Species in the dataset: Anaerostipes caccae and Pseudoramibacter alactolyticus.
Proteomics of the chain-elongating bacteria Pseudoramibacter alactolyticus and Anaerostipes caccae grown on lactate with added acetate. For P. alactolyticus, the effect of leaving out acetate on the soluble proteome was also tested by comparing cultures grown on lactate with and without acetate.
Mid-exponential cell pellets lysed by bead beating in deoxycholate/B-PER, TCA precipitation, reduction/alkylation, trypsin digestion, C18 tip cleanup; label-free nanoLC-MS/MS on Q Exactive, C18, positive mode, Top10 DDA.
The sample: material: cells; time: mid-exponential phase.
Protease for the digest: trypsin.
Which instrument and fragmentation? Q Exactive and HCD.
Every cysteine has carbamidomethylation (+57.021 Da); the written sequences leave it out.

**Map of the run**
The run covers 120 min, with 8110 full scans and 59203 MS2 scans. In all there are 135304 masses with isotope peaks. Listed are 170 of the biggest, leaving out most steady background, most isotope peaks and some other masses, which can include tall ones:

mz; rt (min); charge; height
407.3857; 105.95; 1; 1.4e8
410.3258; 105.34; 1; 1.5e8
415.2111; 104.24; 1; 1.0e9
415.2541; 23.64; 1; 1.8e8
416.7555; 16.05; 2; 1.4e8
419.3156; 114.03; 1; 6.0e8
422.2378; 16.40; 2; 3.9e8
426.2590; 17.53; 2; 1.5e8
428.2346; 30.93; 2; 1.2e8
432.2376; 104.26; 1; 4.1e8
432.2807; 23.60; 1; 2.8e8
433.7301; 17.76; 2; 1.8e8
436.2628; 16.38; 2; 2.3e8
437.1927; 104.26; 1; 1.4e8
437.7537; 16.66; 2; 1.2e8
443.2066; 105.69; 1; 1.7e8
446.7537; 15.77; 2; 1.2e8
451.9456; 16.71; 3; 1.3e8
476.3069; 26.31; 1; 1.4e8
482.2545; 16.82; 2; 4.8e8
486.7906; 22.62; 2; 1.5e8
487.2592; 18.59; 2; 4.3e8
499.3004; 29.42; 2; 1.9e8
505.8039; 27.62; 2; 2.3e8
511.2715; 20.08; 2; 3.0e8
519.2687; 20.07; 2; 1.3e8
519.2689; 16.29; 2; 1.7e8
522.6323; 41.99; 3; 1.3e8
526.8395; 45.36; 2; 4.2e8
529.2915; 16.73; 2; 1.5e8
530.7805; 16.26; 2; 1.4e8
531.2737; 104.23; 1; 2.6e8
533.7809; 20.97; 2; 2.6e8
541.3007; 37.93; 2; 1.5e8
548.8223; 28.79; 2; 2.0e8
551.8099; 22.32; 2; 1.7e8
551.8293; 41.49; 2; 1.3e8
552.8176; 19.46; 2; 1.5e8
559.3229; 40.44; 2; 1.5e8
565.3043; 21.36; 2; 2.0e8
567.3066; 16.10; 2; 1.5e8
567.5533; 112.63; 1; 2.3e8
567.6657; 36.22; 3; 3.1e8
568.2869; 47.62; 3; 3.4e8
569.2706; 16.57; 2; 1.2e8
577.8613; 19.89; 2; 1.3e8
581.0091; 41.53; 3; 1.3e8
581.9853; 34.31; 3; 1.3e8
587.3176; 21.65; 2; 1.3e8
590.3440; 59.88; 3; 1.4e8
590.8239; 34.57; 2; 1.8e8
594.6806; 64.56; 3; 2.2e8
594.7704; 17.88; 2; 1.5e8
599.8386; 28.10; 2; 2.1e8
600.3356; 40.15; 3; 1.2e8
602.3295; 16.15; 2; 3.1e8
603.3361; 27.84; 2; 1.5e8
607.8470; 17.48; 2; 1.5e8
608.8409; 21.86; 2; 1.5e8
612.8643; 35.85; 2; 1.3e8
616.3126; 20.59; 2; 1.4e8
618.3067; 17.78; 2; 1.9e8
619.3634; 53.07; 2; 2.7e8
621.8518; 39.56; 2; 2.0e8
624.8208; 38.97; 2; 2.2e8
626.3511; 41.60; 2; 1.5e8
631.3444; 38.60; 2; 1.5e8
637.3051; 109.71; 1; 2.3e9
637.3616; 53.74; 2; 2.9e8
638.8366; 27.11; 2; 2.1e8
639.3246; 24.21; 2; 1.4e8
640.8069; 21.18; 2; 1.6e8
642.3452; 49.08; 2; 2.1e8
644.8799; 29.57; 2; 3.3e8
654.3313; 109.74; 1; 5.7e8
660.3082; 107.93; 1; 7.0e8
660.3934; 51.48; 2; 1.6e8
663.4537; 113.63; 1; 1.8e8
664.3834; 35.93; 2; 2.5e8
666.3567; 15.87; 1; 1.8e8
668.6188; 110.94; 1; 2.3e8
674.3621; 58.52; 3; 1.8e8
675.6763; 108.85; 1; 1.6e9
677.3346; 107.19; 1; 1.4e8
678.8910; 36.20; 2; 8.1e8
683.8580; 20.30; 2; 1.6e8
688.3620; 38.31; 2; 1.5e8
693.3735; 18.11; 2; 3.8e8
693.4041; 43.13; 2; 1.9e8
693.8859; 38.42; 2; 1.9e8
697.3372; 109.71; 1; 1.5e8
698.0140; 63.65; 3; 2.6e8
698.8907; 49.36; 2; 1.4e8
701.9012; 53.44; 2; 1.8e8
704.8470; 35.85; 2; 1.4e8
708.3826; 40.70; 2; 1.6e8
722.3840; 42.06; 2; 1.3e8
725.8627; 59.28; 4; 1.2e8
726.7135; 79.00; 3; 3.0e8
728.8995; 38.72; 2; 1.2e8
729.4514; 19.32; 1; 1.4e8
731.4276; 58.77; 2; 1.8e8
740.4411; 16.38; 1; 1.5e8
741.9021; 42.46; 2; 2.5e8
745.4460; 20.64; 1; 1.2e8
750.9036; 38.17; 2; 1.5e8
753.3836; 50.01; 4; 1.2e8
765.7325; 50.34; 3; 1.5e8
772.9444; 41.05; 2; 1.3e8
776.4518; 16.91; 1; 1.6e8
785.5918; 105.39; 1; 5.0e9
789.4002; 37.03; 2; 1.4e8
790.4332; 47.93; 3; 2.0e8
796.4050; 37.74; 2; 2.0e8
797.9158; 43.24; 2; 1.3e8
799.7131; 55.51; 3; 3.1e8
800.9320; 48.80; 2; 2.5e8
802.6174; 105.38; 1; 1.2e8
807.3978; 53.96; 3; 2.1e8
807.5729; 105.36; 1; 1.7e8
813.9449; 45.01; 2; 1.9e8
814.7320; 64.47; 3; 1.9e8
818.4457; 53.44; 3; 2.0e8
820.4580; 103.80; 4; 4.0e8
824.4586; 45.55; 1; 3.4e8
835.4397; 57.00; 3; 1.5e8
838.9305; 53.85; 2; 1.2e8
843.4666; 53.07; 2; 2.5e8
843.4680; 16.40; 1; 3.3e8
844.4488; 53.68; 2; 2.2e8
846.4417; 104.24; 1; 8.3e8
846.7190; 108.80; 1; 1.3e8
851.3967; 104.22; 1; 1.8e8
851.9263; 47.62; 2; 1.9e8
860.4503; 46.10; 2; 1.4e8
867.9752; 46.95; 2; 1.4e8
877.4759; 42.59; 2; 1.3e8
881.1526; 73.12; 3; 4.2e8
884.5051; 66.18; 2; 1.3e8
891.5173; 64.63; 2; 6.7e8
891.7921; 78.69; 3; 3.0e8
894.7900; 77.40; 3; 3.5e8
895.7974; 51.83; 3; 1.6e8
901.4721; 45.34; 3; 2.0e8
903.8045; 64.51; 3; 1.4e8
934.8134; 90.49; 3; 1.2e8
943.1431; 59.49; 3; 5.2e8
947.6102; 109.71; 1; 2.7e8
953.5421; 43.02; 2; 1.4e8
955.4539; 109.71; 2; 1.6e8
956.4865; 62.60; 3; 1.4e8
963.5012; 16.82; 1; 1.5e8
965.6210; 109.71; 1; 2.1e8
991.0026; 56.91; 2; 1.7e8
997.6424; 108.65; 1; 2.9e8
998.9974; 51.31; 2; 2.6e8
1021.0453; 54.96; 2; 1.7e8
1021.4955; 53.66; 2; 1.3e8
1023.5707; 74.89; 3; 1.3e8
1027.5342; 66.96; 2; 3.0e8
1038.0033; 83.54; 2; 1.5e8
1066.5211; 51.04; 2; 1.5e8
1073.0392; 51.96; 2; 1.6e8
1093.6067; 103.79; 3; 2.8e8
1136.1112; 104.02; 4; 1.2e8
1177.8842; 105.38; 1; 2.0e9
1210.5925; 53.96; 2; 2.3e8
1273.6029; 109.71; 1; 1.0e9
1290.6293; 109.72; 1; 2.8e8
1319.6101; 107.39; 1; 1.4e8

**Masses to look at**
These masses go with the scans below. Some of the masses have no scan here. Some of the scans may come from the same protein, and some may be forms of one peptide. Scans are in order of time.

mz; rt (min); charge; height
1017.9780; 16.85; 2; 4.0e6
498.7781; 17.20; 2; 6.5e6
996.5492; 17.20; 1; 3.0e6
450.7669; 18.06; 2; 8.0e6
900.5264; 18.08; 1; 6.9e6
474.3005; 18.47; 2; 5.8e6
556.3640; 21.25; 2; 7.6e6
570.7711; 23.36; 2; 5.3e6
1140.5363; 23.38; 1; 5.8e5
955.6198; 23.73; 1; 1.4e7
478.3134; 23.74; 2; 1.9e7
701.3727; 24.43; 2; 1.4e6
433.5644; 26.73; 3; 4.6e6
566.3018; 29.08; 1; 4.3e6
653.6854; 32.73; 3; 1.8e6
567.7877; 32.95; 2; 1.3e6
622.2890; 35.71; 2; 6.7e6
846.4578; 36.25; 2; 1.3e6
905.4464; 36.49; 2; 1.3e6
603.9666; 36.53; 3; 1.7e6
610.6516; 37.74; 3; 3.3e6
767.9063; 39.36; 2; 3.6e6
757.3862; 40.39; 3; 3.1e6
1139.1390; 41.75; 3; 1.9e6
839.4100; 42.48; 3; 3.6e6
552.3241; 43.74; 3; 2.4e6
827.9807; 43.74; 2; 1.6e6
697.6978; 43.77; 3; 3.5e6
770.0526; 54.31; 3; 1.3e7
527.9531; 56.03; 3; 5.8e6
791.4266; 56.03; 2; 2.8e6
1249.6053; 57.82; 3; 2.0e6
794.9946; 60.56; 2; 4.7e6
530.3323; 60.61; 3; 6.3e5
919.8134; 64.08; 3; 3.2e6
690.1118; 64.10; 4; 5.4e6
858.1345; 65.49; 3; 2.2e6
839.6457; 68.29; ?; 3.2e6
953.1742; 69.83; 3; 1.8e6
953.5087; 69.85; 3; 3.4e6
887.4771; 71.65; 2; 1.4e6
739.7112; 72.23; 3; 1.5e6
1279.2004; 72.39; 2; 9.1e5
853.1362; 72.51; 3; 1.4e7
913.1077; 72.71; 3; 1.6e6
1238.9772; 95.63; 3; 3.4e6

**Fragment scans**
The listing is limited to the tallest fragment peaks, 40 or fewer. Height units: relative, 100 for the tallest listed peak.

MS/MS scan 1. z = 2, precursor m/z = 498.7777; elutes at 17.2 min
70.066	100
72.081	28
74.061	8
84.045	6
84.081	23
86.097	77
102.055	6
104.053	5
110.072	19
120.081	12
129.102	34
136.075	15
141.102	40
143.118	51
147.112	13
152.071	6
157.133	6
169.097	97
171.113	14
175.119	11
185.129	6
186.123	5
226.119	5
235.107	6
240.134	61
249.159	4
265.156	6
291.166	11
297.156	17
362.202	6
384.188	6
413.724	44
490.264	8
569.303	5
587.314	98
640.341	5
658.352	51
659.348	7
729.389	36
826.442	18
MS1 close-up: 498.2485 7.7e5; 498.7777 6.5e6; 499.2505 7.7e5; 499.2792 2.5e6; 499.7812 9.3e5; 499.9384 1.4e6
Best candidate: GLPAAPGAASGK
Match confidence: confident, 99%
Protein: Pyruvate, phosphate dikinase (ppdK, E6MEY3)
Fragment ions: 70.066 = imm. P; 587.314 = y7+; 169.097 = internal PA; 86.097 = imm. L/I; 240.134 = internal PAA; 658.352 = y8+; 143.118 = a2+; 413.724 = y10++; 141.102 = internal PA-CO; 729.389 = y9+; 129.102 = y1-H2O+; 84.081 = imm. K-NH3; 826.442 = y10+; 297.156 = internal AAPG; 171.113 = b2+; 147.112 = y1+; 291.166 = y3+; 490.264 = y6+; 384.188 = internal PGAAS; 362.202 = y4+; 569.303 = y7-H2O+; 226.119 = internal APG; 186.123 = y2-H2O+; 640.341 = y8-H2O+

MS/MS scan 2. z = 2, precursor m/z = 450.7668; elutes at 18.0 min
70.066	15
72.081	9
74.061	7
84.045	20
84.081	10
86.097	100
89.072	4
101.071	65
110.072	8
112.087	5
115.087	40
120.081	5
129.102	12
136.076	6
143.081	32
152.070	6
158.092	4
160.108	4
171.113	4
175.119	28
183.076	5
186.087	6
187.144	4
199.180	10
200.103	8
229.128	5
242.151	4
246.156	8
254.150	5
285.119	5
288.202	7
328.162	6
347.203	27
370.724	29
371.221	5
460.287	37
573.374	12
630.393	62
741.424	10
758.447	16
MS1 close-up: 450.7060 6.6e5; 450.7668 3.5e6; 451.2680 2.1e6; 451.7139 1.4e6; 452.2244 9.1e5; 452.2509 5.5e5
Best candidate: AAQGILTAR
Match confidence: confident, 99%
Protein: Pyruvate, phosphate dikinase (ppdK, E6MEY3)
Fragment ions: 86.097 = imm. L/I; 101.071 = imm. Q; 630.393 = y6+; 115.087 = a2+; 460.287 = y4+; 143.081 = b2+; 370.724 = y7-H2O++; 175.119 = y1+; 347.203 = y3+; 84.045 = imm. Q-NH3; 758.447 = y7+; 573.374 = y5+; 741.424 = y7-NH3+; 246.156 = y2+; 200.103 = internal AQ; 74.061 = imm. T; 328.162 = b4+; 186.087 = internal QG; 112.087 = imm. R-NH3; 229.128 = y2-NH3+; 158.092 = y1-NH3+; 171.113 = internal GI

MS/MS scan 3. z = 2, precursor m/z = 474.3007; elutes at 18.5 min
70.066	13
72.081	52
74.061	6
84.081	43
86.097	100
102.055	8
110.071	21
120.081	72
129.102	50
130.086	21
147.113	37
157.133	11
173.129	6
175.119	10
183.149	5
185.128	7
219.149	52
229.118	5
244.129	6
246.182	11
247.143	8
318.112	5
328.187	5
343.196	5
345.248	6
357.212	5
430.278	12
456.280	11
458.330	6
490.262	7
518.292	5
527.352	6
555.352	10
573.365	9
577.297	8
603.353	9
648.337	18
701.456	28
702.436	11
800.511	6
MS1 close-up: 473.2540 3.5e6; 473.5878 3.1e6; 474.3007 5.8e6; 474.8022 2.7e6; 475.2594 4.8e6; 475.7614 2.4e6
Best candidate: FVKDIVVK
Match confidence: confident, 99%
Protein: Pyruvate, phosphate dikinase (ppdK, E6MEY3)
Fragment ions: 86.097 = imm. L/I; 120.081 = imm. F; 219.149 = a2+; 72.081 = imm. V; 129.102 = y1-H2O+; 84.081 = imm. K-NH3; 147.113 = y1+; 701.456 = y6+; 130.086 = y1-NH3+; 456.280 = internal VKDI; 246.182 = y2+; 555.352 = y5-H2O+; 603.353 = b5+; 573.365 = y5+; 247.143 = b2+; 490.262 = b4+; 458.330 = y4+; 345.248 = y3+; 800.511 = y7+; 244.129 = internal KD; 229.118 = internal DI; 328.187 = internal DIV; 357.212 = internal KDI; 343.196 = b6-NH3++

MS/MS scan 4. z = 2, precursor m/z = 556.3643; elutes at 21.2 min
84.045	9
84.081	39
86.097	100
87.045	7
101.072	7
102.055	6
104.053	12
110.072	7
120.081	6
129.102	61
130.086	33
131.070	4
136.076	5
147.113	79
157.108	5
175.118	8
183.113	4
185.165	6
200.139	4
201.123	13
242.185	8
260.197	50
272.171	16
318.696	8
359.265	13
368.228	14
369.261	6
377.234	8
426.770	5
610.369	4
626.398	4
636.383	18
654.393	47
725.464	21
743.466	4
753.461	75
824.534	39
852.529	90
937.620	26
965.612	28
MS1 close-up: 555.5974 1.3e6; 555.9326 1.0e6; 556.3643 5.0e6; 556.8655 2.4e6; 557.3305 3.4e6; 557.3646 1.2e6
Best candidate: RIVPSTVVIK
Match confidence: confident, 99%
Protein: 4Fe-4S Mo/W bis-MGD-type domain-containing protein (HMP0721_2296, E6MJW1)
Fragment ions: 86.097 = imm. L/I; 852.529 = b8+; 147.113 = y1+; 753.461 = b7+; 129.102 = y1-H2O+; 260.197 = y2+; 654.393 = b6+; 824.534 = a8+; 84.081 = imm. K-NH3; 130.086 = y1-NH3+; 965.612 = b9+; 937.620 = a9+; 725.464 = a7+; 636.383 = b6-H2O+; 368.228 = b7-H2O++; 359.265 = y3+; 201.123 = internal TV; 242.185 = y2-H2O+; 377.234 = b7++; 318.696 = b6-H2O++; 369.261 = b3+; 426.770 = b8++; 743.466 = y7+; 626.398 = a6+; 183.113 = internal TV-H2O

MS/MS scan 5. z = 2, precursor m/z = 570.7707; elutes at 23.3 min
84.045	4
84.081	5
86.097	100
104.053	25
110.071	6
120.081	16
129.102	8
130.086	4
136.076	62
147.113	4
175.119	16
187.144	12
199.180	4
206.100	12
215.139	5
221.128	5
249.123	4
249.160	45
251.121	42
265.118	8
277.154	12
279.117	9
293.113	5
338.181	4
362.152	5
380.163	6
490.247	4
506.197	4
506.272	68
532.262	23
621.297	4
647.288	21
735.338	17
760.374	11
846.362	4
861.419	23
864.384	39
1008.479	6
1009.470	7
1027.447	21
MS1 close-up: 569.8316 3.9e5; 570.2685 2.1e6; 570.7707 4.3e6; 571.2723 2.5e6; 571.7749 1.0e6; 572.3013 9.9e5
Best candidate: IYENDPFSR
Match confidence: confident, 99%
Protein: Pyruvate, phosphate dikinase (ppdK, E6MEY3)
Fragment ions: 86.097 = imm. L/I; 506.272 = y4+; 136.076 = imm. Y; 249.160 = a2+; 864.384 = y7+; 1027.447 = y8+; 735.338 = y6+; 120.081 = imm. F; 175.119 = y1+; 277.154 = b2+; 265.118 = internal YE-CO; 293.113 = internal YE; 621.297 = y5+; 84.045 = imm. E-H2O

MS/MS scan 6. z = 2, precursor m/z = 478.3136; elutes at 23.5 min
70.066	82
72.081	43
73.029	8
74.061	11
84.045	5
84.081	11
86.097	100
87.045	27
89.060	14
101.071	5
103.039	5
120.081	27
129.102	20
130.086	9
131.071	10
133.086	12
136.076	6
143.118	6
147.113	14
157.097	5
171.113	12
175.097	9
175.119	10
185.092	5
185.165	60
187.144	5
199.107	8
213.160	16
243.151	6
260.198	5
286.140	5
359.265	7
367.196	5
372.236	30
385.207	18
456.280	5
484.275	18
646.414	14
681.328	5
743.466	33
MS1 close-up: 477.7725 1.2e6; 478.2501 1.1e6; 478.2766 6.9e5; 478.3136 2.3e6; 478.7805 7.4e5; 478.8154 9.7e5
Compared with scan 4, the neutral mass is about 156.10 Da lighter. Shared peaks include scan 4's y1+, y2+, y3+ and y7+. Moved by the same mass: scan 4's b3+ to 213.160 (b2+ here).
Best candidate: IVPSTVVIK
Match confidence: confident, 98%
Protein: 4Fe-4S Mo/W bis-MGD-type domain-containing protein (HMP0721_2296, E6MJW1)
Fragment ions: 86.097 = imm. L/I; 70.066 = imm. P; 185.165 = a2+; 72.081 = imm. V; 743.466 = y7+; 372.236 = y7++; 129.102 = y1-H2O+; 385.207 = internal VPST; 484.275 = internal PSTVV; 213.160 = b2+; 646.414 = y6+; 147.113 = y1+; 84.081 = imm. K-NH3; 74.061 = imm. T; 130.086 = y1-NH3+; 359.265 = y3+; 260.198 = y2+; 157.097 = internal PS-CO; 286.140 = internal PST; 185.092 = internal PS

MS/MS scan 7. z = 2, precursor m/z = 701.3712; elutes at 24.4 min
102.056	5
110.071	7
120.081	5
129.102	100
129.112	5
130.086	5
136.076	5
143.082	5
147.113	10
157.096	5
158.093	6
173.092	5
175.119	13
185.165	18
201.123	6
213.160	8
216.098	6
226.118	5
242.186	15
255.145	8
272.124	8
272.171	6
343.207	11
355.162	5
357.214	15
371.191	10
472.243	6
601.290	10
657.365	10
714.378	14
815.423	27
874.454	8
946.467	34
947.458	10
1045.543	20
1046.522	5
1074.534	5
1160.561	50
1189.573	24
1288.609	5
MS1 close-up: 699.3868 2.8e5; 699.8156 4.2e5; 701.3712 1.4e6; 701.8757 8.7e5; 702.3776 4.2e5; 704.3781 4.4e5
Best candidate: LKDVMTLEEAPR
Match confidence: fairly confident, 90%
Protein: Ethanolamine utilization protein EutQ (HMP0721_1621, E6MI88)
Fragment ions: 1160.561 = y10+; 946.467 = y8+; 815.423 = y7+; 1045.543 = y9+; 242.186 = b2+; 357.214 = b3+; 714.378 = y6+; 175.119 = y1+; 343.207 = y3+; 601.290 = y5+; 255.145 = y2-NH3+; 158.093 = y1-NH3+; 472.243 = y4+; 272.171 = y2+; 129.112 = imm. R; 102.056 = imm. E

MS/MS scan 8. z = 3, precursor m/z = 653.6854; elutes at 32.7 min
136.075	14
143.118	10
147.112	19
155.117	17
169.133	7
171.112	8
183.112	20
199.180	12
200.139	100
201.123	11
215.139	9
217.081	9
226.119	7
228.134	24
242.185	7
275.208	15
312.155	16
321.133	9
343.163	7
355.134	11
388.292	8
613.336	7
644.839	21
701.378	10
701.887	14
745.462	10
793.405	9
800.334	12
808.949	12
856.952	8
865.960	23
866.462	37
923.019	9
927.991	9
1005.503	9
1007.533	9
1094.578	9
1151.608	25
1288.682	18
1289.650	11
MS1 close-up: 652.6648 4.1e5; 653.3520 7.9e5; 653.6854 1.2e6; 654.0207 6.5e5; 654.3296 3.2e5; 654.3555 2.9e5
Best candidate: NLDTLLHGSFDKNDLKK selected as M+1
Match confidence: confident, 99%
Protein: Pyruvate, phosphate dikinase (ppdK, E6MEY3)
Fragment ions: 200.139 = a2+; 866.462 = y15++ iso1; 1151.608 = y10+; 228.134 = b2+; 865.960 = y15++; 644.839 = y11++; 147.112 = y1+; 1288.682 = y11+; 275.208 = y2+; 701.378 = y12++; 745.462 = y6+; 215.139 = internal TL; 1094.578 = y9+; 217.081 = internal DT; 1007.533 = y8+; 388.292 = y3+; 856.952 = y15-H2O++; 242.185 = internal LK; 343.163 = b3+

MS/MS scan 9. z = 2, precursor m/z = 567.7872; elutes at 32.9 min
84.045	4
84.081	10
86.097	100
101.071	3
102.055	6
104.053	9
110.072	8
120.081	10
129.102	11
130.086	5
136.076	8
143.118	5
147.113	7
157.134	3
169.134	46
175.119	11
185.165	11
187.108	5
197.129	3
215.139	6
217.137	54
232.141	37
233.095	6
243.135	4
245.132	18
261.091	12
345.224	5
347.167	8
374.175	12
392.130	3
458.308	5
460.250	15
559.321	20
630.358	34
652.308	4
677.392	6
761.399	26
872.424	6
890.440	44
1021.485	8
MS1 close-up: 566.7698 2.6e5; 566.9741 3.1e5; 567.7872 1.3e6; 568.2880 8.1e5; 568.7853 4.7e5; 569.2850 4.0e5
Best candidate: LMEMAVIDGR
Match confidence: confident, 99%
Protein: Pyruvate, phosphate dikinase (ppdK, E6MEY3)
Fragment ions: 86.097 = imm. L/I; 217.137 = a2+; 890.440 = y8+; 232.141 = y2+; 630.358 = y6+; 761.399 = y7+; 559.321 = y5+; 245.132 = b2+; 460.250 = y4+; 261.091 = internal ME; 374.175 = b3+; 175.119 = y1+; 104.053 = imm. M; 1021.485 = y9+; 347.167 = y3+; 233.095 = internal ME-CO; 102.055 = imm. E; 872.424 = y8-H2O+; 84.045 = imm. E-H2O; 392.130 = internal MEM

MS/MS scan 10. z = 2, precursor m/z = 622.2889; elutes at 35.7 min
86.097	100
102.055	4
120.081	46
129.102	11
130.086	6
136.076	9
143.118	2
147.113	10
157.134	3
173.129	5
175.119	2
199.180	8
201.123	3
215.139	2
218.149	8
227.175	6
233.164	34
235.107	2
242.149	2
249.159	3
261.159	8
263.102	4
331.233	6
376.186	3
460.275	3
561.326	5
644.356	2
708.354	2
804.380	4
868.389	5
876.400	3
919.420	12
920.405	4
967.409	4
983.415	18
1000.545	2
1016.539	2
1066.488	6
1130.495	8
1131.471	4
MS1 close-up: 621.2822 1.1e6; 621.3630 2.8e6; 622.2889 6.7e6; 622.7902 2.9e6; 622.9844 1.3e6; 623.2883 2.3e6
Best candidate: IFDCM[Oxidation]TELAK
Match confidence: confident, 99%
Protein: 4Fe-4S Mo/W bis-MGD-type domain-containing protein (HMP0721_2296, E6MJW1)
Fragment ions: 86.097 = imm. L/I; 120.081 = imm. F; 233.164 = a2+; 983.415 = y8+; 919.420 = y8-CH4SO+; 129.102 = y1-H2O+; 147.113 = y1+; 218.149 = y2+; 261.159 = b2+; 331.233 = y3+; 130.086 = y1-NH3+; 1066.488 = y9-CH4SO+; 561.326 = y5+; 868.389 = y7+; 263.102 = internal FD; 102.055 = imm. E; 201.123 = y2-NH3+; 376.186 = b3+; 460.275 = y4+; 644.356 = y6-CH4SO+; 235.107 = internal FD-CO; 708.354 = y6+

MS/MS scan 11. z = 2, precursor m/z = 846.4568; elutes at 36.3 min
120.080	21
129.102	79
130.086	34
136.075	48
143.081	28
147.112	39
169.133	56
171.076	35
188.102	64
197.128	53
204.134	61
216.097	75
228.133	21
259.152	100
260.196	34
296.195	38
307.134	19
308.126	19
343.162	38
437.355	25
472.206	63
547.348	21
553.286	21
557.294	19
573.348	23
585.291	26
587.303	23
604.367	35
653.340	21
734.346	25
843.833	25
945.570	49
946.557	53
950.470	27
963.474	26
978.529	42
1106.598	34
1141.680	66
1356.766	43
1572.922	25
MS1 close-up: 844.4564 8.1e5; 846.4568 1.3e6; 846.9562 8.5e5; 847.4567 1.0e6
Best candidate: INDEIKGQIAEYIGK selected as M+1
Match confidence: confident, 99%
Protein: Pyruvate, phosphate dikinase (ppdK, E6MEY3)
Fragment ions: 129.102 = y1-H2O+; 472.206 = b4+; 204.134 = y2+; 136.075 = imm. Y; 978.529 = y9+; 147.112 = y1+; 343.162 = b3+; 1106.598 = y10+; 130.086 = y1-NH3+; 585.291 = b5+; 228.133 = b2+; 557.294 = a5+

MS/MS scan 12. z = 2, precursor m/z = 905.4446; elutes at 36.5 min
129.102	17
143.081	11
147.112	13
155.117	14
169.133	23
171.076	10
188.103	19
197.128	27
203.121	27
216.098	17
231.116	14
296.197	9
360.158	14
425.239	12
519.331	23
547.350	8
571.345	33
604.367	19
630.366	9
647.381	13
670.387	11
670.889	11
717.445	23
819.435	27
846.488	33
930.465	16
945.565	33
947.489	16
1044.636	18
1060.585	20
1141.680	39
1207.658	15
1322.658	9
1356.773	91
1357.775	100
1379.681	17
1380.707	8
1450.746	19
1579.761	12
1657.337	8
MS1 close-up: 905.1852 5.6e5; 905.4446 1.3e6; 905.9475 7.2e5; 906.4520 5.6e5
Best candidate: VMEAGDFLQGDQPFKK
Match confidence: confident, 99%
Protein: Ethanolamine utilization protein EutQ (HMP0721_1621, E6MI88)
Fragment ions: 819.435 = y7+; 203.121 = a2+; 519.331 = y4+; 1060.585 = y9+; 1450.746 = y13+; 129.102 = y1-H2O+; 1379.681 = y12+; 947.489 = y8+; 930.465 = y8-NH3+; 1207.658 = y10+; 231.116 = b2+; 360.158 = b3+; 647.381 = y5+; 147.112 = y1+; 1579.761 = y14+; 1322.658 = y11+; 630.366 = y5-NH3+

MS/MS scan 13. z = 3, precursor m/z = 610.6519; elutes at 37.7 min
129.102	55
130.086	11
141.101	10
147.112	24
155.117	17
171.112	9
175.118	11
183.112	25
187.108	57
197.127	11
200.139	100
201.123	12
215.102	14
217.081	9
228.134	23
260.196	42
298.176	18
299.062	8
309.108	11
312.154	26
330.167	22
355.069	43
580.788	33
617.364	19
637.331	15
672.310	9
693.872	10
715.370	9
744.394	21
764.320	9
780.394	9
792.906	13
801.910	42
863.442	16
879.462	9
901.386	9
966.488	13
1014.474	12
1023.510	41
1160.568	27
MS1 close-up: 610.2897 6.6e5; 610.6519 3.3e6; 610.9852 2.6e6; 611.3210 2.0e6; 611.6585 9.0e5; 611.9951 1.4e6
Best candidate: NLDTLLHGSFDKNDLK
Match confidence: confident, 99%
Protein: Pyruvate, phosphate dikinase (ppdK, E6MEY3)
Fragment ions: 200.139 = a2+; 129.102 = y1-H2O+; 260.196 = y2+; 801.910 = y14++; 1023.510 = y9+; 580.788 = y10++; 1160.568 = y10+; 312.154 = internal LDT-H2O; 147.112 = y1+; 228.134 = b2+; 330.167 = internal LDT; 744.394 = y13++; 617.364 = y5+; 637.331 = y11++; 792.906 = y14-H2O++; 966.488 = y8+; 130.086 = y1-NH3+; 693.872 = y12++; 879.462 = y7+; 217.081 = internal DT

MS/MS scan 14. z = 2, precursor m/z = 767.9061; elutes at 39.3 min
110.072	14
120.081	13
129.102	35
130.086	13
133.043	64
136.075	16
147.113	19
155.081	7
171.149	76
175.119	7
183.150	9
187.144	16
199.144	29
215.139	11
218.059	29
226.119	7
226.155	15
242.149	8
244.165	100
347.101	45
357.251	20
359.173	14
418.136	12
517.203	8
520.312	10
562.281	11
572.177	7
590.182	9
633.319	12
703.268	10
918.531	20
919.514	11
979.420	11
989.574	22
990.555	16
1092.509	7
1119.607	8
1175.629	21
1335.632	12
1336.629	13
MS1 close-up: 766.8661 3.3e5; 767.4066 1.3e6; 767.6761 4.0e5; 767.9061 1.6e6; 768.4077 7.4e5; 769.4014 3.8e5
Best candidate: VVCGEAGDILYIPK selected as M+1
Match confidence: confident, 99%
Protein: Ethanolamine utilization protein EutQ (HMP0721_1621, E6MI88)
Fragment ions: 244.165 = y2+; 171.149 = a2+; 133.043 = imm. C(cam); 347.101 = internal CGE; 129.102 = y1-H2O+; 199.144 = b2+; 218.059 = internal CG; 989.574 = y9+; 1175.629 = y11+; 918.531 = y8+; 357.251 = y3+; 147.113 = y1+; 136.075 = imm. Y; 226.155 = y2-H2O+; 359.173 = b3+; 130.086 = y1-NH3+; 418.136 = internal CGEA; 520.312 = y4+

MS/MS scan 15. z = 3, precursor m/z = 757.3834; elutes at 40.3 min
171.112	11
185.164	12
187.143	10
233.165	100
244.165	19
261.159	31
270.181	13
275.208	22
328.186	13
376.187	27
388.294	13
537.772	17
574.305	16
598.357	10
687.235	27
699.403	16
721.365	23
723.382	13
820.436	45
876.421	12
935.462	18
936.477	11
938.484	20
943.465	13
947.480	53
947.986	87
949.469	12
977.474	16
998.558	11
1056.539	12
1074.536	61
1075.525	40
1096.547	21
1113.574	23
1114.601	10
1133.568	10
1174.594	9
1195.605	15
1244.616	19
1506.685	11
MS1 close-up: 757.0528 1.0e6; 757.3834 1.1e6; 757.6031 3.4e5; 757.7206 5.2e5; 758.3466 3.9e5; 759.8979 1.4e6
Best candidate: FLDPPLHEFVPTDEEDIKK selected as M+1
Match confidence: confident, 99%
Protein: Pyruvate, phosphate dikinase (ppdK, E6MEY3)
Fragment ions: 233.165 = a2+; 947.986 = y16++ iso1; 1074.536 = y9+; 947.480 = y16++; 820.436 = b7+; 261.159 = b2+; 376.187 = b3+; 721.365 = internal PPLHEF; 275.208 = y2+; 1096.547 = b9+; 938.484 = y16-H2O++; 537.772 = y9++; 977.474 = y8+; 1195.605 = b10+; 388.294 = y3+; 723.382 = internal PLHEFV; 949.469 = b8+; 876.421 = y7+; 1056.539 = y9-H2O+

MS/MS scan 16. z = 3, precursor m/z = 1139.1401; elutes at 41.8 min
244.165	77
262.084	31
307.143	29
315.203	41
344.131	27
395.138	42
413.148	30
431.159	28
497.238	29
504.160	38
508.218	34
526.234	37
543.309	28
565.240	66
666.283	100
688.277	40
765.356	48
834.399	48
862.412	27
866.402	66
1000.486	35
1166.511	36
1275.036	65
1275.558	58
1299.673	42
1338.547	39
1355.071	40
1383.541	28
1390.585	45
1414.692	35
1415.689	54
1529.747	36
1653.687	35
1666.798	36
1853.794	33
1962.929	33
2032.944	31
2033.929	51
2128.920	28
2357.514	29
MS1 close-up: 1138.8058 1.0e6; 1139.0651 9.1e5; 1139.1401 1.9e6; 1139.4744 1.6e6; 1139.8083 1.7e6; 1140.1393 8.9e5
Best candidate: EMTCIACPMGCHLTVEGEGDNWTVTGNSCK selected as M+1
Match confidence: fairly confident, 90%
Protein: 4Fe-4S Mo/W bis-MGD-type domain-containing protein (HMP0721_2296, E6MJW1)
Fragment ions: 666.283 = y6+; 565.240 = y5+; 866.402 = y8+; 1275.036 = y23++; 765.356 = y7+; 1390.585 = y25++; 1355.071 = y24++; 688.277 = b6-H2O+; 504.160 = b4-H2O+; 1166.511 = y10+; 1653.687 = y15+; 508.218 = y4+; 1853.794 = y17+; 262.084 = internal TC; 307.143 = y2+; 344.131 = b3-H2O+

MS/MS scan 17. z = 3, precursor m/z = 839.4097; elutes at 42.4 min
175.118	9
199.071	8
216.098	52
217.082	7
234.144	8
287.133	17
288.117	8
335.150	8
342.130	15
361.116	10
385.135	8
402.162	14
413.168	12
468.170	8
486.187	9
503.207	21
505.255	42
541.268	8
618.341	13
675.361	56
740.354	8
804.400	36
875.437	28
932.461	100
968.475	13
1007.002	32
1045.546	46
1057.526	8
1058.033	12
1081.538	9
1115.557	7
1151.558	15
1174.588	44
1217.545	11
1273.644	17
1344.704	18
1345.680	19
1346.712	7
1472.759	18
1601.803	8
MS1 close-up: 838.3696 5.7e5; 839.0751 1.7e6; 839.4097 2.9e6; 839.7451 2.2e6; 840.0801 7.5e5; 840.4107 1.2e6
Best candidate: TNADTPEDAKQAVELGAEGIGLCR selected as M+1
Match confidence: confident, 99%
Protein: Pyruvate, phosphate dikinase (ppdK, E6MEY3)
Fragment ions: 932.461 = y9+; 675.361 = y6+; 216.098 = b2+; 1045.546 = y10+; 1174.588 = y11+; 505.255 = y4+; 804.400 = y7+; 1007.002 = y19++; 875.437 = y8+; 503.207 = b5+; 1472.759 = y14+; 1344.704 = y13+; 1273.644 = y12+; 287.133 = b3+; 342.130 = internal PED; 402.162 = b4+; 618.341 = y5+; 1058.033 = y20++ iso1; 413.168 = internal PEDA; 175.118 = y1+; 486.187 = b5-NH3+; 199.071 = b2-NH3+; 1057.526 = y20++; 288.117 = internal ADT; 385.135 = b4-NH3+; 335.150 = y2+; 217.082 = internal DT

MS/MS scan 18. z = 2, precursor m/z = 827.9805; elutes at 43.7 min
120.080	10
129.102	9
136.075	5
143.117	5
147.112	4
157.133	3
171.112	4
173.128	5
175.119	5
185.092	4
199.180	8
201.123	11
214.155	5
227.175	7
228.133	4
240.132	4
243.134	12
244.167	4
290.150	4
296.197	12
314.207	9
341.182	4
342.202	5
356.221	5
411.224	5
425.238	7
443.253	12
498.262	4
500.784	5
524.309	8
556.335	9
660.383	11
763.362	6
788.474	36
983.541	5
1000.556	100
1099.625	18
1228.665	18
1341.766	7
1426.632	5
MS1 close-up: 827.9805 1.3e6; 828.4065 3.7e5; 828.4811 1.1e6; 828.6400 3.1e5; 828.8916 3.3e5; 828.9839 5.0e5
Best candidate: ISILEVPDKPGIAFR
Match confidence: confident, 99%
Protein: Aspartokinase (HMP0721_0384, E6MEF1)
Fragment ions: 1000.556 = y9+; 788.474 = y7+; 1099.625 = y10+; 1228.665 = y11+; 443.253 = y8-H2O++; 243.134 = internal LE; 296.197 = b3-H2O+; 660.383 = y6+; 201.123 = b2+; 120.080 = imm. F; 314.207 = b3+; 556.335 = b5+; 199.180 = internal IL-CO; 227.175 = internal IL; 143.117 = internal GI-CO; 175.119 = y1+; 342.202 = internal LEV; 173.128 = a2+; 500.784 = y9++; 341.182 = internal PDK; 171.112 = internal GI

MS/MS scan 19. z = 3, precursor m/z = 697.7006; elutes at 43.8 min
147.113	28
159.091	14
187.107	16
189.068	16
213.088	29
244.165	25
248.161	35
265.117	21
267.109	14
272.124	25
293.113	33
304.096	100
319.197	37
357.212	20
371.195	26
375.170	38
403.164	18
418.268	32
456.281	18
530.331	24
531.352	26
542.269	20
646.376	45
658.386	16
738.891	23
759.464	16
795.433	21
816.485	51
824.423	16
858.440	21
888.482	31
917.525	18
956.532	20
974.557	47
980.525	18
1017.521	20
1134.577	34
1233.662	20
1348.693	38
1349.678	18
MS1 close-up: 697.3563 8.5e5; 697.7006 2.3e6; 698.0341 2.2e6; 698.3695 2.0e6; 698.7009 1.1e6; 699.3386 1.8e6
Best candidate: MGDVVLKDVCGTGIDIVATK
Match confidence: confident, 99%
Protein: 4Fe-4S Mo/W bis-MGD-type domain-containing protein (HMP0721_2296, E6MJW1)
Fragment ions: 304.096 = b3+; 816.485 = y8+; 974.557 = y10+; 646.376 = y6+; 1348.693 = y13+; 375.170 = a4+; 319.197 = y3+; 248.161 = y2+; 1134.577 = y11+; 418.268 = y4+; 147.113 = y1+; 371.195 = internal GDVV; 531.352 = y5+; 272.124 = internal GDV; 738.891 = y14++; 795.433 = y15++; 858.440 = b8+; 1233.662 = y12+; 956.532 = y10-H2O+; 357.212 = internal LKD; 403.164 = b4+; 980.525 = y19++; 456.281 = internal VLKD; 917.525 = y9+; 189.068 = b2+; 759.464 = y7+

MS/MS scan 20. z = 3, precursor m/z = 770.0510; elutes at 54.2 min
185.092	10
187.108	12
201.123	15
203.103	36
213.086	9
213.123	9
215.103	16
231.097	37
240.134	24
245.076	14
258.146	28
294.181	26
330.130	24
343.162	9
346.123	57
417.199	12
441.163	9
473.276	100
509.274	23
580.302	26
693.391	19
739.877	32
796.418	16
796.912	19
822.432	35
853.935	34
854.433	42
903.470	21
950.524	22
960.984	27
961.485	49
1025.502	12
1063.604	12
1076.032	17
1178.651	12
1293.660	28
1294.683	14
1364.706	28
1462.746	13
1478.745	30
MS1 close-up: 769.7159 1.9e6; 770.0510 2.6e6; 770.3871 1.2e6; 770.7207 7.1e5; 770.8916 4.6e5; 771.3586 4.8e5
Best candidate: GVTEDVDLNADDLKELASQFK selected as M+1
Match confidence: confident, 99%
Protein: Pyruvate, phosphate dikinase (ppdK, E6MEY3)
Fragment ions: 346.123 = internal TED; 961.485 = y17++ iso1; 854.433 = y15++ iso1; 231.097 = internal TE; 203.103 = internal TE-CO; 822.432 = y7+; 853.935 = y15++; 739.877 = y13++; 1478.745 = y13+; 1364.706 = y12+; 1293.660 = y11+; 258.146 = b3+; 960.984 = y17++; 294.181 = y2+; 580.302 = y5+; 330.130 = internal DVD; 240.134 = b3-H2O+; 509.274 = y4+; 950.524 = y8+; 903.470 = y16++; 693.391 = y6+; 1076.032 = y19++; 215.103 = internal DV; 796.418 = y14++; 201.123 = internal VT; 245.076 = internal ED; 1063.604 = y9+; 1178.651 = y10+; 1025.502 = y18++; 187.108 = internal DV-CO; 213.086 = internal TE-H2O; 343.162 = internal DLN

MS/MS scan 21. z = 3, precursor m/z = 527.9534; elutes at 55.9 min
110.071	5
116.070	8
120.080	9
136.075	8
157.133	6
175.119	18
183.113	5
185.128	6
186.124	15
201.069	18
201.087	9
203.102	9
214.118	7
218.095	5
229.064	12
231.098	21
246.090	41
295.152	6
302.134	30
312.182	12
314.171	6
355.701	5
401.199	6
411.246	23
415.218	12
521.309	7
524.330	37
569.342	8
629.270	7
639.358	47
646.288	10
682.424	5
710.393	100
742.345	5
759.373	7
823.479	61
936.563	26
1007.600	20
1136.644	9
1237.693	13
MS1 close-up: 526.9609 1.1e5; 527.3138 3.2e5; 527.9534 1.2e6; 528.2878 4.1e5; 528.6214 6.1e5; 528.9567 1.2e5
Best candidate: MNVTEALIADIVHR
Match confidence: confident, 99%
Protein: Ethanolamine utilization protein EutQ (HMP0721_1621, E6MI88)
Fragment ions: 710.393 = y6+; 823.479 = y7+; 639.358 = y5+; 246.090 = b2+; 524.330 = y4+; 302.134 = internal TEA; 936.563 = y8+; 411.246 = y3+; 231.098 = internal TE; 1007.600 = y9+; 175.119 = y1+; 186.124 = internal NV-CO; 1237.693 = y11+; 229.064 = b2-NH3+; 415.218 = internal TEAL; 646.288 = b6+; 1136.644 = y10+; 201.087 = internal EA; 203.102 = internal TE-CO; 214.118 = internal NV; 759.373 = b7+; 185.128 = internal AL; 295.152 = y2-NH3+; 157.133 = internal AL-CO; 314.171 = internal EAL; 742.345 = b7-NH3+; 110.071 = imm. H; 355.701 = y6++; 218.095 = a2+

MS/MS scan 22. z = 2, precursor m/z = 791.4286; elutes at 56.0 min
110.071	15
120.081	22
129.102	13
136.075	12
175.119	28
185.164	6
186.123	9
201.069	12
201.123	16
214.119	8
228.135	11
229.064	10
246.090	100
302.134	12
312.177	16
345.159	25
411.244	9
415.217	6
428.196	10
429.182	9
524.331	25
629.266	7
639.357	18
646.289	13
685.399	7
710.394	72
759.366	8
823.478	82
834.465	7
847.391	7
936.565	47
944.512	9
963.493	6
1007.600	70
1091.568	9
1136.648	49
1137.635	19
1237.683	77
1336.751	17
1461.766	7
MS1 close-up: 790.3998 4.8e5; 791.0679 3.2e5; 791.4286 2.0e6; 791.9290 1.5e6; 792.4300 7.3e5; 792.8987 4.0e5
Same neutral mass as scan 21, at another charge and at about the same time. Shared peaks include scan 21's y4+, y5+, y6+, y7+, y8+, y9+, y10+ and y11+.
Best candidate: MNVTEALIADIVHR
Match confidence: confident, 99%
Protein: Ethanolamine utilization protein EutQ (HMP0721_1621, E6MI88)
Fragment ions: 246.090 = b2+; 823.478 = y7+; 1237.683 = y11+; 710.394 = y6+; 1007.600 = y9+; 1136.648 = y10+; 936.565 = y8+; 175.119 = y1+; 345.159 = b3+; 524.331 = y4+; 639.357 = y5+; 1336.751 = y12+; 312.177 = y2+; 201.123 = internal VT; 110.071 = imm. H; 646.289 = b6+; 302.134 = internal TEA; 229.064 = b2-NH3+; 428.196 = b4-H2O+; 411.244 = y3+; 186.123 = internal NV-CO; 429.182 = b4-NH3+; 759.366 = b7+; 214.119 = internal NV; 629.266 = b6-NH3+; 415.217 = internal TEAL

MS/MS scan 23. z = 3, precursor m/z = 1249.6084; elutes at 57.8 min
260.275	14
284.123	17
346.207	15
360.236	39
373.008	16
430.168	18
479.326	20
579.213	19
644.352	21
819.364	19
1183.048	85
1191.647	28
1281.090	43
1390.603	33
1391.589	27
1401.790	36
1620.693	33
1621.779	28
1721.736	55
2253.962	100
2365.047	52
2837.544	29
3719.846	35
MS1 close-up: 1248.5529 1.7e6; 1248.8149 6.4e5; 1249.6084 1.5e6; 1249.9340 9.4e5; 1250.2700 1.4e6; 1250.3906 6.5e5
Best candidate: GANLAEMTNLGLPVPQGFTITTEACTQYYEDGRK selected as M+1
Match confidence: tentative, 55%
Protein: Pyruvate, phosphate dikinase (ppdK, E6MEY3), if the peptide is right
Fragment ions: 1183.048 = y20++; 1721.736 = y14+; 2365.047 = y20+; 1281.090 = y22++; 360.236 = y3+; 1390.603 = y11+; 1620.693 = y13+

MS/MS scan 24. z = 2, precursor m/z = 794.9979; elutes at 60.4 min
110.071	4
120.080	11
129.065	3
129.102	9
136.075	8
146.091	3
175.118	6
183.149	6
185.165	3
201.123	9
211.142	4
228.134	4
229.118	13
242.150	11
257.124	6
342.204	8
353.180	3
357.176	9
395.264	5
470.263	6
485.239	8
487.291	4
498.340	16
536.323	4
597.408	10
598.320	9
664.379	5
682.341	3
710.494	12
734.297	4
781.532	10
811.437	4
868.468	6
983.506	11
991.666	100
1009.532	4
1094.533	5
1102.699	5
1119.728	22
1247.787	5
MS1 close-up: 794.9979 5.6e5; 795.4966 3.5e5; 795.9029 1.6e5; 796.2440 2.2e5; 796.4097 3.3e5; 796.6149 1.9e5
Best candidate: IDLQQPLAIVPILR
Match confidence: fairly confident, 90%
Protein: Uracil phosphoribosyltransferase (upp, E6MGQ7)
Fragment ions: 991.666 = y9+; 1119.728 = y10+; 498.340 = y4+; 229.118 = b2+; 710.494 = y6+; 242.150 = internal LQ; 597.408 = y5+; 781.532 = y7+; 357.176 = internal DLQ; 598.320 = b5+; 201.123 = a2+; 342.204 = b3+; 485.239 = internal DLQQ; 175.118 = y1+; 257.124 = internal QQ; 470.263 = b4+; 1102.699 = y10-NH3+; 1247.787 = y11+; 395.264 = internal PLAI

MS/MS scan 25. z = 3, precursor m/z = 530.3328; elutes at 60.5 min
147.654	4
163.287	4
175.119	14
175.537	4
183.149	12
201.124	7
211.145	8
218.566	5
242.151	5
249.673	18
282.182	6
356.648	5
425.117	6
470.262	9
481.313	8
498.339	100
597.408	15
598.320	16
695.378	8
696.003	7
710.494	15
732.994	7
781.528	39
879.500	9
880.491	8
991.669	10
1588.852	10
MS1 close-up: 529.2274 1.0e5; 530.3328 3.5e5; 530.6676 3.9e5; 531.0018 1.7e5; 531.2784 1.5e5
The same neutral mass as scan 24, in a different charge state and at about the same time. Shared peaks include scan 24's b4+, b5+, y1+, y4+, y5+, y6+, y7+ and y9+.
Best candidate: IDLQQPLAIVPILR
Match confidence: confident, 99%
Protein: Uracil phosphoribosyltransferase (upp, E6MGQ7)
Fragment ions: 498.339 = y4+; 781.528 = y7+; 249.673 = y4++; 598.320 = b5+; 597.408 = y5+; 710.494 = y6+; 175.119 = y1+; 183.149 = internal PL-CO; 991.669 = y9+; 879.500 = b8+; 470.262 = b4+; 211.145 = internal PL; 695.378 = b6+; 481.313 = y4-NH3+; 201.124 = a2+; 282.182 = internal PLA; 242.151 = internal LQ

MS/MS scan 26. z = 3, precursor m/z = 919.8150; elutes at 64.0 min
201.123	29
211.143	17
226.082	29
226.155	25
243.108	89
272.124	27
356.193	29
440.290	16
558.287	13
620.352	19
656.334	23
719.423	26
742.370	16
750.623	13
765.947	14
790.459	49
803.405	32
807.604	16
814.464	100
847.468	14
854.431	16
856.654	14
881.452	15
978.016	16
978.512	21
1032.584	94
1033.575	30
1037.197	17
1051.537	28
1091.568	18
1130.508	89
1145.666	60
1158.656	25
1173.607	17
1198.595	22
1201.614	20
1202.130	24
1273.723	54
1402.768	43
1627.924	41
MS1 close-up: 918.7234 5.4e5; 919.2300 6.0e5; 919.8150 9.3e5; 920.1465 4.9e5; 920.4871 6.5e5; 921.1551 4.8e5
Best candidate: NQIGKDFPDDPKEQLIEAVQAVFR
Match confidence: confident, 99%
Protein: Pyruvate, phosphate dikinase (ppdK, E6MEY3)
Fragment ions: 814.464 = y14++; 1032.584 = y9+; 243.108 = b2+; 1130.508 = b10+; 1145.666 = y10+; 1273.723 = y11+; 790.459 = y7+; 1402.768 = y12+; 1627.924 = y14+; 803.405 = b7+; 226.082 = b2-NH3+; 356.193 = b3+; 1051.537 = y18++; 719.423 = y6+; 226.155 = internal PK; 656.334 = b6+; 978.512 = y17++ iso1; 1201.614 = y21++; 620.352 = y5+; 978.016 = y17++; 854.431 = b15-H2O++; 765.947 = y13++

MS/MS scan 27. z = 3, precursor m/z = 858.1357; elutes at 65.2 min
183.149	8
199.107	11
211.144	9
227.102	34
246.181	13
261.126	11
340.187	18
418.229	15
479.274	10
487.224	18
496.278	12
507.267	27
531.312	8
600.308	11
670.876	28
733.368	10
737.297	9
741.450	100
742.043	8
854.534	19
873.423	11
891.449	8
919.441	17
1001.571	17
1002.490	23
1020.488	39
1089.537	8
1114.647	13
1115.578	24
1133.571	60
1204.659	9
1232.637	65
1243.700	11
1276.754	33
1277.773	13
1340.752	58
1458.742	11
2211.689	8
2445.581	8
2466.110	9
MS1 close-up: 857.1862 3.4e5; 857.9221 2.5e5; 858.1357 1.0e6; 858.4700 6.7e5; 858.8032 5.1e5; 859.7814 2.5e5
Best candidate: VQAAHPEWTIVPEIM[Oxidation]IPLIGDVK
Match confidence: confident, 99%
Protein: Pyruvate, phosphate dikinase (ppdK, E6MEY3)
Fragment ions: 741.450 = y7+; 1232.637 = b11+; 1133.571 = b10+; 1340.752 = y12+; 1020.488 = b9+; 227.102 = internal PE; 1276.754 = y12-CH4SO+; 670.876 = y12++; 507.267 = b5+; 854.534 = y8+; 340.187 = internal PEI; 487.224 = internal PEIM[Oxidation]; 1001.571 = y9+; 919.441 = b8+; 418.229 = y4+; 1114.647 = y10+; 246.181 = y2+; 496.278 = internal PLIGD; 1458.742 = b13+; 600.308 = internal PEIM[Oxidation]I; 261.126 = internal IM[Oxidation]; 199.107 = internal PE-CO; 1243.700 = y11+; 479.274 = a5+; 733.368 = b7+; 211.144 = internal IP; 183.149 = internal IP-CO; 531.312 = y5+; 891.449 = a8+

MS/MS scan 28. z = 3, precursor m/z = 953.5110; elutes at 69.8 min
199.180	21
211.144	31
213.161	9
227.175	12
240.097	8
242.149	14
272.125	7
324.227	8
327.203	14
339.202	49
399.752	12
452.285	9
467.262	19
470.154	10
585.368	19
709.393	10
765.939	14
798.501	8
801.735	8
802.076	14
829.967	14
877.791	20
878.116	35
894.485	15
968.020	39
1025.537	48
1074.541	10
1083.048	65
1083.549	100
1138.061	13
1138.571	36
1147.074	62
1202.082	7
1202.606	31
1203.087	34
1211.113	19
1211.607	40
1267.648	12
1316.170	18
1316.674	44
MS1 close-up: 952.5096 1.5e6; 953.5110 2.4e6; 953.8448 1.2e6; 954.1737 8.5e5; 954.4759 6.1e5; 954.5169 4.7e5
Best candidate: ILPLQQN[Deamidated]DFEQLFETLEGRPVTIR selected as M+1
Match confidence: fairly confident, 90%
Protein: Pyruvate, phosphate dikinase (ppdK, E6MEY3)
Fragment ions: 1083.549 = y18++ iso1; 1083.048 = y18++; 1147.074 = y19++; 339.202 = internal PLQ; 1025.537 = y17++; 1316.674 = y22++ iso1; 1211.607 = y20++ iso1; 968.020 = y16++; 1138.571 = y19-NH3++; 211.144 = internal LP; 1202.606 = y20-NH3++; 199.180 = a2+; 877.791 = y22+++; 1211.113 = y20++; 467.262 = internal PLQQ; 585.368 = y5+; 1316.170 = y22++; 894.485 = y15++; 829.967 = y14++; 765.939 = y13++; 242.149 = internal LQ; 1138.061 = y19-H2O++; 1267.648 = y21++; 227.175 = b2+; 399.752 = y7++; 1074.541 = y18-NH3++; 709.393 = y12++; 452.285 = internal LPLQ; 324.227 = b3+; 798.501 = y7+; 1202.082 = y20-H2O++

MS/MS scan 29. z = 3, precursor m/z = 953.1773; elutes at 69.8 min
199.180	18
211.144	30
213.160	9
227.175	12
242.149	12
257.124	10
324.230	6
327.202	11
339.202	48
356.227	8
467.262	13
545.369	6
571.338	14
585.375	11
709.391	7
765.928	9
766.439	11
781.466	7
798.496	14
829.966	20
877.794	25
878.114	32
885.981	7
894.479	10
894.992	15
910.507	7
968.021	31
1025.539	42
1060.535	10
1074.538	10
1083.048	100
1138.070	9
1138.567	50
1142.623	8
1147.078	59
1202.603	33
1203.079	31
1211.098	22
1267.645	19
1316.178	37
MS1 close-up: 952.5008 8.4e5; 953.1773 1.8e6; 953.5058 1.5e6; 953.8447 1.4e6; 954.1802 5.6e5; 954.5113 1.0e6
Best candidate: ILPLQQN[Deamidated]DFEQLFETLEGRPVTIR
Match confidence: confident, 98%
Protein: Pyruvate, phosphate dikinase (ppdK, E6MEY3)
Fragment ions: 1083.048 = y18++; 1147.078 = y19++; 1138.567 = y19-NH3++; 339.202 = internal PLQ; 1025.539 = y17++; 1316.178 = y22++; 1202.603 = y20-NH3++; 968.021 = y16++; 211.144 = internal LP; 1211.098 = y20++; 829.966 = y14++; 1267.645 = y21++; 199.180 = a2+; 798.496 = y7+; 571.338 = y10++; 467.262 = internal PLQQ; 227.175 = b2+; 242.149 = internal LQ; 585.375 = y5+; 257.124 = internal QQ; 894.479 = y15++; 1074.538 = y18-NH3++; 1138.070 = y19-H2O++; 765.928 = y13++; 709.391 = y12++; 885.981 = y15-NH3++; 781.466 = y7-NH3+; 910.507 = y8-NH3+; 324.230 = b3+

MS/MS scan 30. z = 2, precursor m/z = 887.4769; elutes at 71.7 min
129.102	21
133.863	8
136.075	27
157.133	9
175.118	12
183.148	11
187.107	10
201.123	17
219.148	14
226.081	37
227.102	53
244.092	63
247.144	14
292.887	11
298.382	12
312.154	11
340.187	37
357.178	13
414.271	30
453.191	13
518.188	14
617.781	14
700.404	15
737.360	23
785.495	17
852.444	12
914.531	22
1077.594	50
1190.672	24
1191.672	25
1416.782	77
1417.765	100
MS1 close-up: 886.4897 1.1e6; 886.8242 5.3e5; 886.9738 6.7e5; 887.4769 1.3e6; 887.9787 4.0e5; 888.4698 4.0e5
Best candidate: ENLPEIYEELIAIAR selected as M+1
Match confidence: confident, 99%
Protein: Pyruvate, phosphate dikinase (ppdK, E6MEY3)
Fragment ions: 1416.782 = y12+; 244.092 = b2+; 227.102 = internal PE; 1077.594 = y9+; 226.081 = b2-H2O+; 340.187 = internal LPE; 136.075 = imm. Y; 1191.672 = y10+ iso1; 1190.672 = y10+; 914.531 = y8+; 785.495 = y7+; 357.178 = b3+; 175.118 = y1+

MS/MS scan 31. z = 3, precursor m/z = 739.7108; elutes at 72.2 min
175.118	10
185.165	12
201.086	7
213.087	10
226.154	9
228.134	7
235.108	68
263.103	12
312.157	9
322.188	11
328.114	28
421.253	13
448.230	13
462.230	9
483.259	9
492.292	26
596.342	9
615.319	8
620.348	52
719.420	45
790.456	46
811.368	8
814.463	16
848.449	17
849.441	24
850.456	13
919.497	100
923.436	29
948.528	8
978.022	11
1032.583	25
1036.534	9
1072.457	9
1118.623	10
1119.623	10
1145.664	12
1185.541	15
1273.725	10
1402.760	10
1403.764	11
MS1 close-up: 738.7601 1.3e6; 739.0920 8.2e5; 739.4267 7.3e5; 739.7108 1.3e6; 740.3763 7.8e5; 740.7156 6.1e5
Compared with scan 26, this peptide measures about 540.31 Da lighter. Recurring here: scan 26's y6+, y7+, y9+, y10+, y11+, y12+, y14++ and y17++.
Best candidate: DFPDDPKEQLIEAVQAVFR
Match confidence: confident, 99%
Protein: Pyruvate, phosphate dikinase (ppdK, E6MEY3)
Fragment ions: 919.497 = y8+; 235.108 = a2+; 620.348 = y5+; 790.456 = y7+; 719.420 = y6+; 328.114 = internal PDD; 492.292 = y4+; 1032.583 = y9+; 814.463 = y14++; 1185.541 = b10+; 421.253 = y3+; 263.103 = b2+; 1145.664 = y10+; 322.188 = y2+; 1403.764 = y12+ iso1; 978.022 = y17++; 1402.760 = y12+; 175.118 = y1+; 1273.725 = y11+; 213.087 = internal PD; 226.154 = internal PK; 1072.457 = b9+; 483.259 = internal PKEQ; 596.342 = internal PKEQL; 201.086 = internal EA; 228.134 = internal VQ

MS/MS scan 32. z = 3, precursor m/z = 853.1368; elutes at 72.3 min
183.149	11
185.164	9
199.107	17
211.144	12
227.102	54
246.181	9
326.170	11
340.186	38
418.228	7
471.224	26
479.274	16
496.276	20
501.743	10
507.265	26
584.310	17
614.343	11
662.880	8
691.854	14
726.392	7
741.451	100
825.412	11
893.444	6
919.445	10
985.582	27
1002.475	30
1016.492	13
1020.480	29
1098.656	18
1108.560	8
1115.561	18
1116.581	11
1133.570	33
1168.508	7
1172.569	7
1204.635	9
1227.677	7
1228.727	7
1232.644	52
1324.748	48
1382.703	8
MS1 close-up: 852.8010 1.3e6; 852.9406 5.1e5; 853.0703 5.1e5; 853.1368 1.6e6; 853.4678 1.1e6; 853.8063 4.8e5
Best candidate: VQAAHPEWTIVPEIMIPLIGDVK selected as M+1
Match confidence: confident, 99%
Protein: Pyruvate, phosphate dikinase (ppdK, E6MEY3)
Fragment ions: 741.451 = y7+; 227.102 = internal PE; 1232.644 = b11+; 1324.748 = y12+; 340.186 = internal PEI; 1133.570 = b10+; 1002.475 = b9-H2O+; 1020.480 = b9+; 985.582 = y9+; 507.265 = b5+; 471.224 = internal PEIM; 496.276 = internal PLIGD; 1115.561 = b10-H2O+; 1098.656 = y10+; 199.107 = internal PE-CO; 584.310 = internal PEIMI; 479.274 = a5+; 211.144 = internal IP; 183.149 = internal IP-CO; 326.170 = internal VPE; 501.743 = b9-H2O++; 919.445 = b8+; 246.181 = y2+; 662.880 = y12++; 418.228 = y4+

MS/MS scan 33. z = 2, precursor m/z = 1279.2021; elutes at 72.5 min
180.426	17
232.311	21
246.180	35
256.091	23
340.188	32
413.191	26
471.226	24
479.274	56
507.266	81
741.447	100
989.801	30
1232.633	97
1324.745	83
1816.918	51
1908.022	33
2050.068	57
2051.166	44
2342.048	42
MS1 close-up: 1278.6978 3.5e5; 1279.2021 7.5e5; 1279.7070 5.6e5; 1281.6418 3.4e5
Best candidate: VQAAHPEWTIVPEIMIPLIGDVK selected as M+1
Match confidence: tentative, 60%
Protein: Pyruvate, phosphate dikinase (ppdK, E6MEY3), if the peptide is right
Fragment ions: 741.447 = y7+; 1232.633 = b11+; 1324.745 = y12+; 507.266 = b5+; 479.274 = a5+; 246.180 = y2+; 340.188 = internal PEI; 471.226 = internal PEIM

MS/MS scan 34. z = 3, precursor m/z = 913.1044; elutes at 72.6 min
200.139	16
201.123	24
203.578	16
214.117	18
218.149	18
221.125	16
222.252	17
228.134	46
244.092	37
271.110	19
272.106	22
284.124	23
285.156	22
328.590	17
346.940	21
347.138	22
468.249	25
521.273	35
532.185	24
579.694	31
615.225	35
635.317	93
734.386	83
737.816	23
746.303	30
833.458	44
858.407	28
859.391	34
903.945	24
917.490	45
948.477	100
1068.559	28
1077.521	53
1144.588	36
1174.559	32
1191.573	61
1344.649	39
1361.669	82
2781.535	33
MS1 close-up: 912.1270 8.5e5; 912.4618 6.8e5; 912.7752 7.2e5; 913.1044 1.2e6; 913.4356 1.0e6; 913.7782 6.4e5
Best candidate: ASMPGMMDTILN[Deamidated]LGLNEDVVNTMAAK
Match confidence: leaning, 65%
Next best: ASMPGMMDTILNLGLNEDVVNTMAAK selected as M+1, doubtful, 25%
Either deamidation, or the instrument picked a heavier isotope.
Protein: Pyruvate, phosphate dikinase (ppdK, E6MEY3)
Fragment ions for the leading candidate: 948.477 = y9+; 635.317 = y6+; 734.386 = y7+; 1361.669 = y13+; 1191.573 = y11+; 1077.521 = y10+; 228.134 = internal LN; 833.458 = y8+; 1344.649 = y13-NH3+; 244.092 = internal NE; 521.273 = y5+; 532.185 = internal PGMMD; 201.123 = y2-NH3+; 347.138 = internal NTM; 272.106 = b3-H2O+; 285.156 = internal GLN; 214.117 = internal VN; 218.149 = y2+; 200.139 = y2-H2O+

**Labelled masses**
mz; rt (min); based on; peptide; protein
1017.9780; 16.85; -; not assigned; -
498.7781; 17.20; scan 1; GLPAAPGAASGK; ppdK
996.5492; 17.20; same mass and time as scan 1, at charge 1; GLPAAPGAASGK; ppdK
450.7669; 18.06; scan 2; AAQGILTAR; ppdK
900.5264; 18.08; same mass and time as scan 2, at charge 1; AAQGILTAR; ppdK
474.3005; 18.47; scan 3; FVKDIVVK; ppdK
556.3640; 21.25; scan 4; RIVPSTVVIK; 4Fe-4S Mo/W bis-MGD-type domain-containing protein (E6MJW1)
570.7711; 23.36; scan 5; IYENDPFSR; ppdK
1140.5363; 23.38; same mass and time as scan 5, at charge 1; IYENDPFSR; ppdK
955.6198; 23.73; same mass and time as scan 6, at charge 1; IVPSTVVIK; 4Fe-4S Mo/W bis-MGD-type domain-containing protein (E6MJW1)
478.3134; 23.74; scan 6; IVPSTVVIK; 4Fe-4S Mo/W bis-MGD-type domain-containing protein (E6MJW1)
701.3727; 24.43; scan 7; LKDVMTLEEAPR; Ethanolamine utilization protein EutQ (E6MI88)
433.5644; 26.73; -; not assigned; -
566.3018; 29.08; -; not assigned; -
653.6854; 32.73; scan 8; NLDTLLHGSFDKNDLKK selected as M+1; ppdK
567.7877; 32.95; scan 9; LMEMAVIDGR; ppdK
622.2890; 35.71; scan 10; IFDCM[Oxidation]TELAK; 4Fe-4S Mo/W bis-MGD-type domain-containing protein (E6MJW1)
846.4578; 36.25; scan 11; INDEIKGQIAEYIGK selected as M+1; ppdK
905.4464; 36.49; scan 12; VMEAGDFLQGDQPFKK; Ethanolamine utilization protein EutQ (E6MI88)
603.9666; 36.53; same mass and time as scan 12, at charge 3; VMEAGDFLQGDQPFKK; Ethanolamine utilization protein EutQ (E6MI88)
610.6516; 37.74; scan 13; NLDTLLHGSFDKNDLK; ppdK
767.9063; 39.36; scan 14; VVCGEAGDILYIPK selected as M+1; Ethanolamine utilization protein EutQ (E6MI88)
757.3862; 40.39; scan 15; FLDPPLHEFVPTDEEDIKK selected as M+1; ppdK
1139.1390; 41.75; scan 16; EMTCIACPMGCHLTVEGEGDNWTVTGNSCK selected as M+1; 4Fe-4S Mo/W bis-MGD-type domain-containing protein (E6MJW1)
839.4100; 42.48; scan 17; TNADTPEDAKQAVELGAEGIGLCR selected as M+1; ppdK
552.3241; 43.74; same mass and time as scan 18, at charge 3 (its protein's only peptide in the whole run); ISILEVPDKPGIAFR; Aspartokinase (E6MEF1) (rests on one peptide)
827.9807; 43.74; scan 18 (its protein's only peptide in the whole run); ISILEVPDKPGIAFR; Aspartokinase (E6MEF1) (rests on one peptide)
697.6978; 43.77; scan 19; MGDVVLKDVCGTGIDIVATK; 4Fe-4S Mo/W bis-MGD-type domain-containing protein (E6MJW1)
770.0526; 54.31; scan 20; GVTEDVDLNADDLKELASQFK selected as M+1; ppdK
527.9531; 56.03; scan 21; MNVTEALIADIVHR; Ethanolamine utilization protein EutQ (E6MI88)
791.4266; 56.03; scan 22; MNVTEALIADIVHR; Ethanolamine utilization protein EutQ (E6MI88)
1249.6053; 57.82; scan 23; GANLAEMTNLGLPVPQGFTITTEACTQYYEDGRK selected as M+1 (uncertain); ppdK, if the peptide is right
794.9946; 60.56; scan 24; IDLQQPLAIVPILR; upp
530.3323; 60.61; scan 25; IDLQQPLAIVPILR; upp
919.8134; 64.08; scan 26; NQIGKDFPDDPKEQLIEAVQAVFR; ppdK
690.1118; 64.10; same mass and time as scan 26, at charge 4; NQIGKDFPDDPKEQLIEAVQAVFR; ppdK
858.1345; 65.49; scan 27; VQAAHPEWTIVPEIM[Oxidation]IPLIGDVK; ppdK
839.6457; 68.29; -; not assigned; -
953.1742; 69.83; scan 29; ILPLQQN[Deamidated]DFEQLFETLEGRPVTIR; ppdK
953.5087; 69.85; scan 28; ILPLQQN[Deamidated]DFEQLFETLEGRPVTIR selected as M+1; ppdK
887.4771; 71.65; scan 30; ENLPEIYEELIAIAR selected as M+1; ppdK
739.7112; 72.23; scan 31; DFPDDPKEQLIEAVQAVFR; ppdK
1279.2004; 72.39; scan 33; VQAAHPEWTIVPEIMIPLIGDVK selected as M+1 (uncertain); ppdK, if the peptide is right
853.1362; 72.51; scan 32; VQAAHPEWTIVPEIMIPLIGDVK selected as M+1; ppdK
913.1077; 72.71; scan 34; ASMPGMMDTILN[Deamidated]LGLNEDVVNTMAAK (uncertain); ppdK
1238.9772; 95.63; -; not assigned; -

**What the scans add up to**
- Scans 1, 2, 3, 5, 8, 9, 11, 13, 15, 17, 20, 26, 27, 28, 29, 30, 31, 32 and 34: 17 peptides of Pyruvate, phosphate dikinase (ppdK, E6MEY3). These scans cover residues 67-81, 107-132, 174-194, 199-222, 305-319, 381-397, 404-415, 450-458, 548-571, 604-646, 701-723, 727-734, 805-813 and 822-831 of its 886 residues. Scans 23 and 33 may belong here too.
- Scans 4, 6, 10, 16 and 19: 5 peptides of 4Fe-4S Mo/W bis-MGD-type domain-containing protein (HMP0721_2296, E6MJW1). These scans cover residues 4-33, 48-57, 77-86 and 95-114 of its 119 residues.
- Scans 7, 12, 14, 21 and 22: 4 peptides of Ethanolamine utilization protein EutQ (HMP0721_1621, E6MI88). These scans cover residues 1-30, 58-69 and 107-120 of its 144 residues.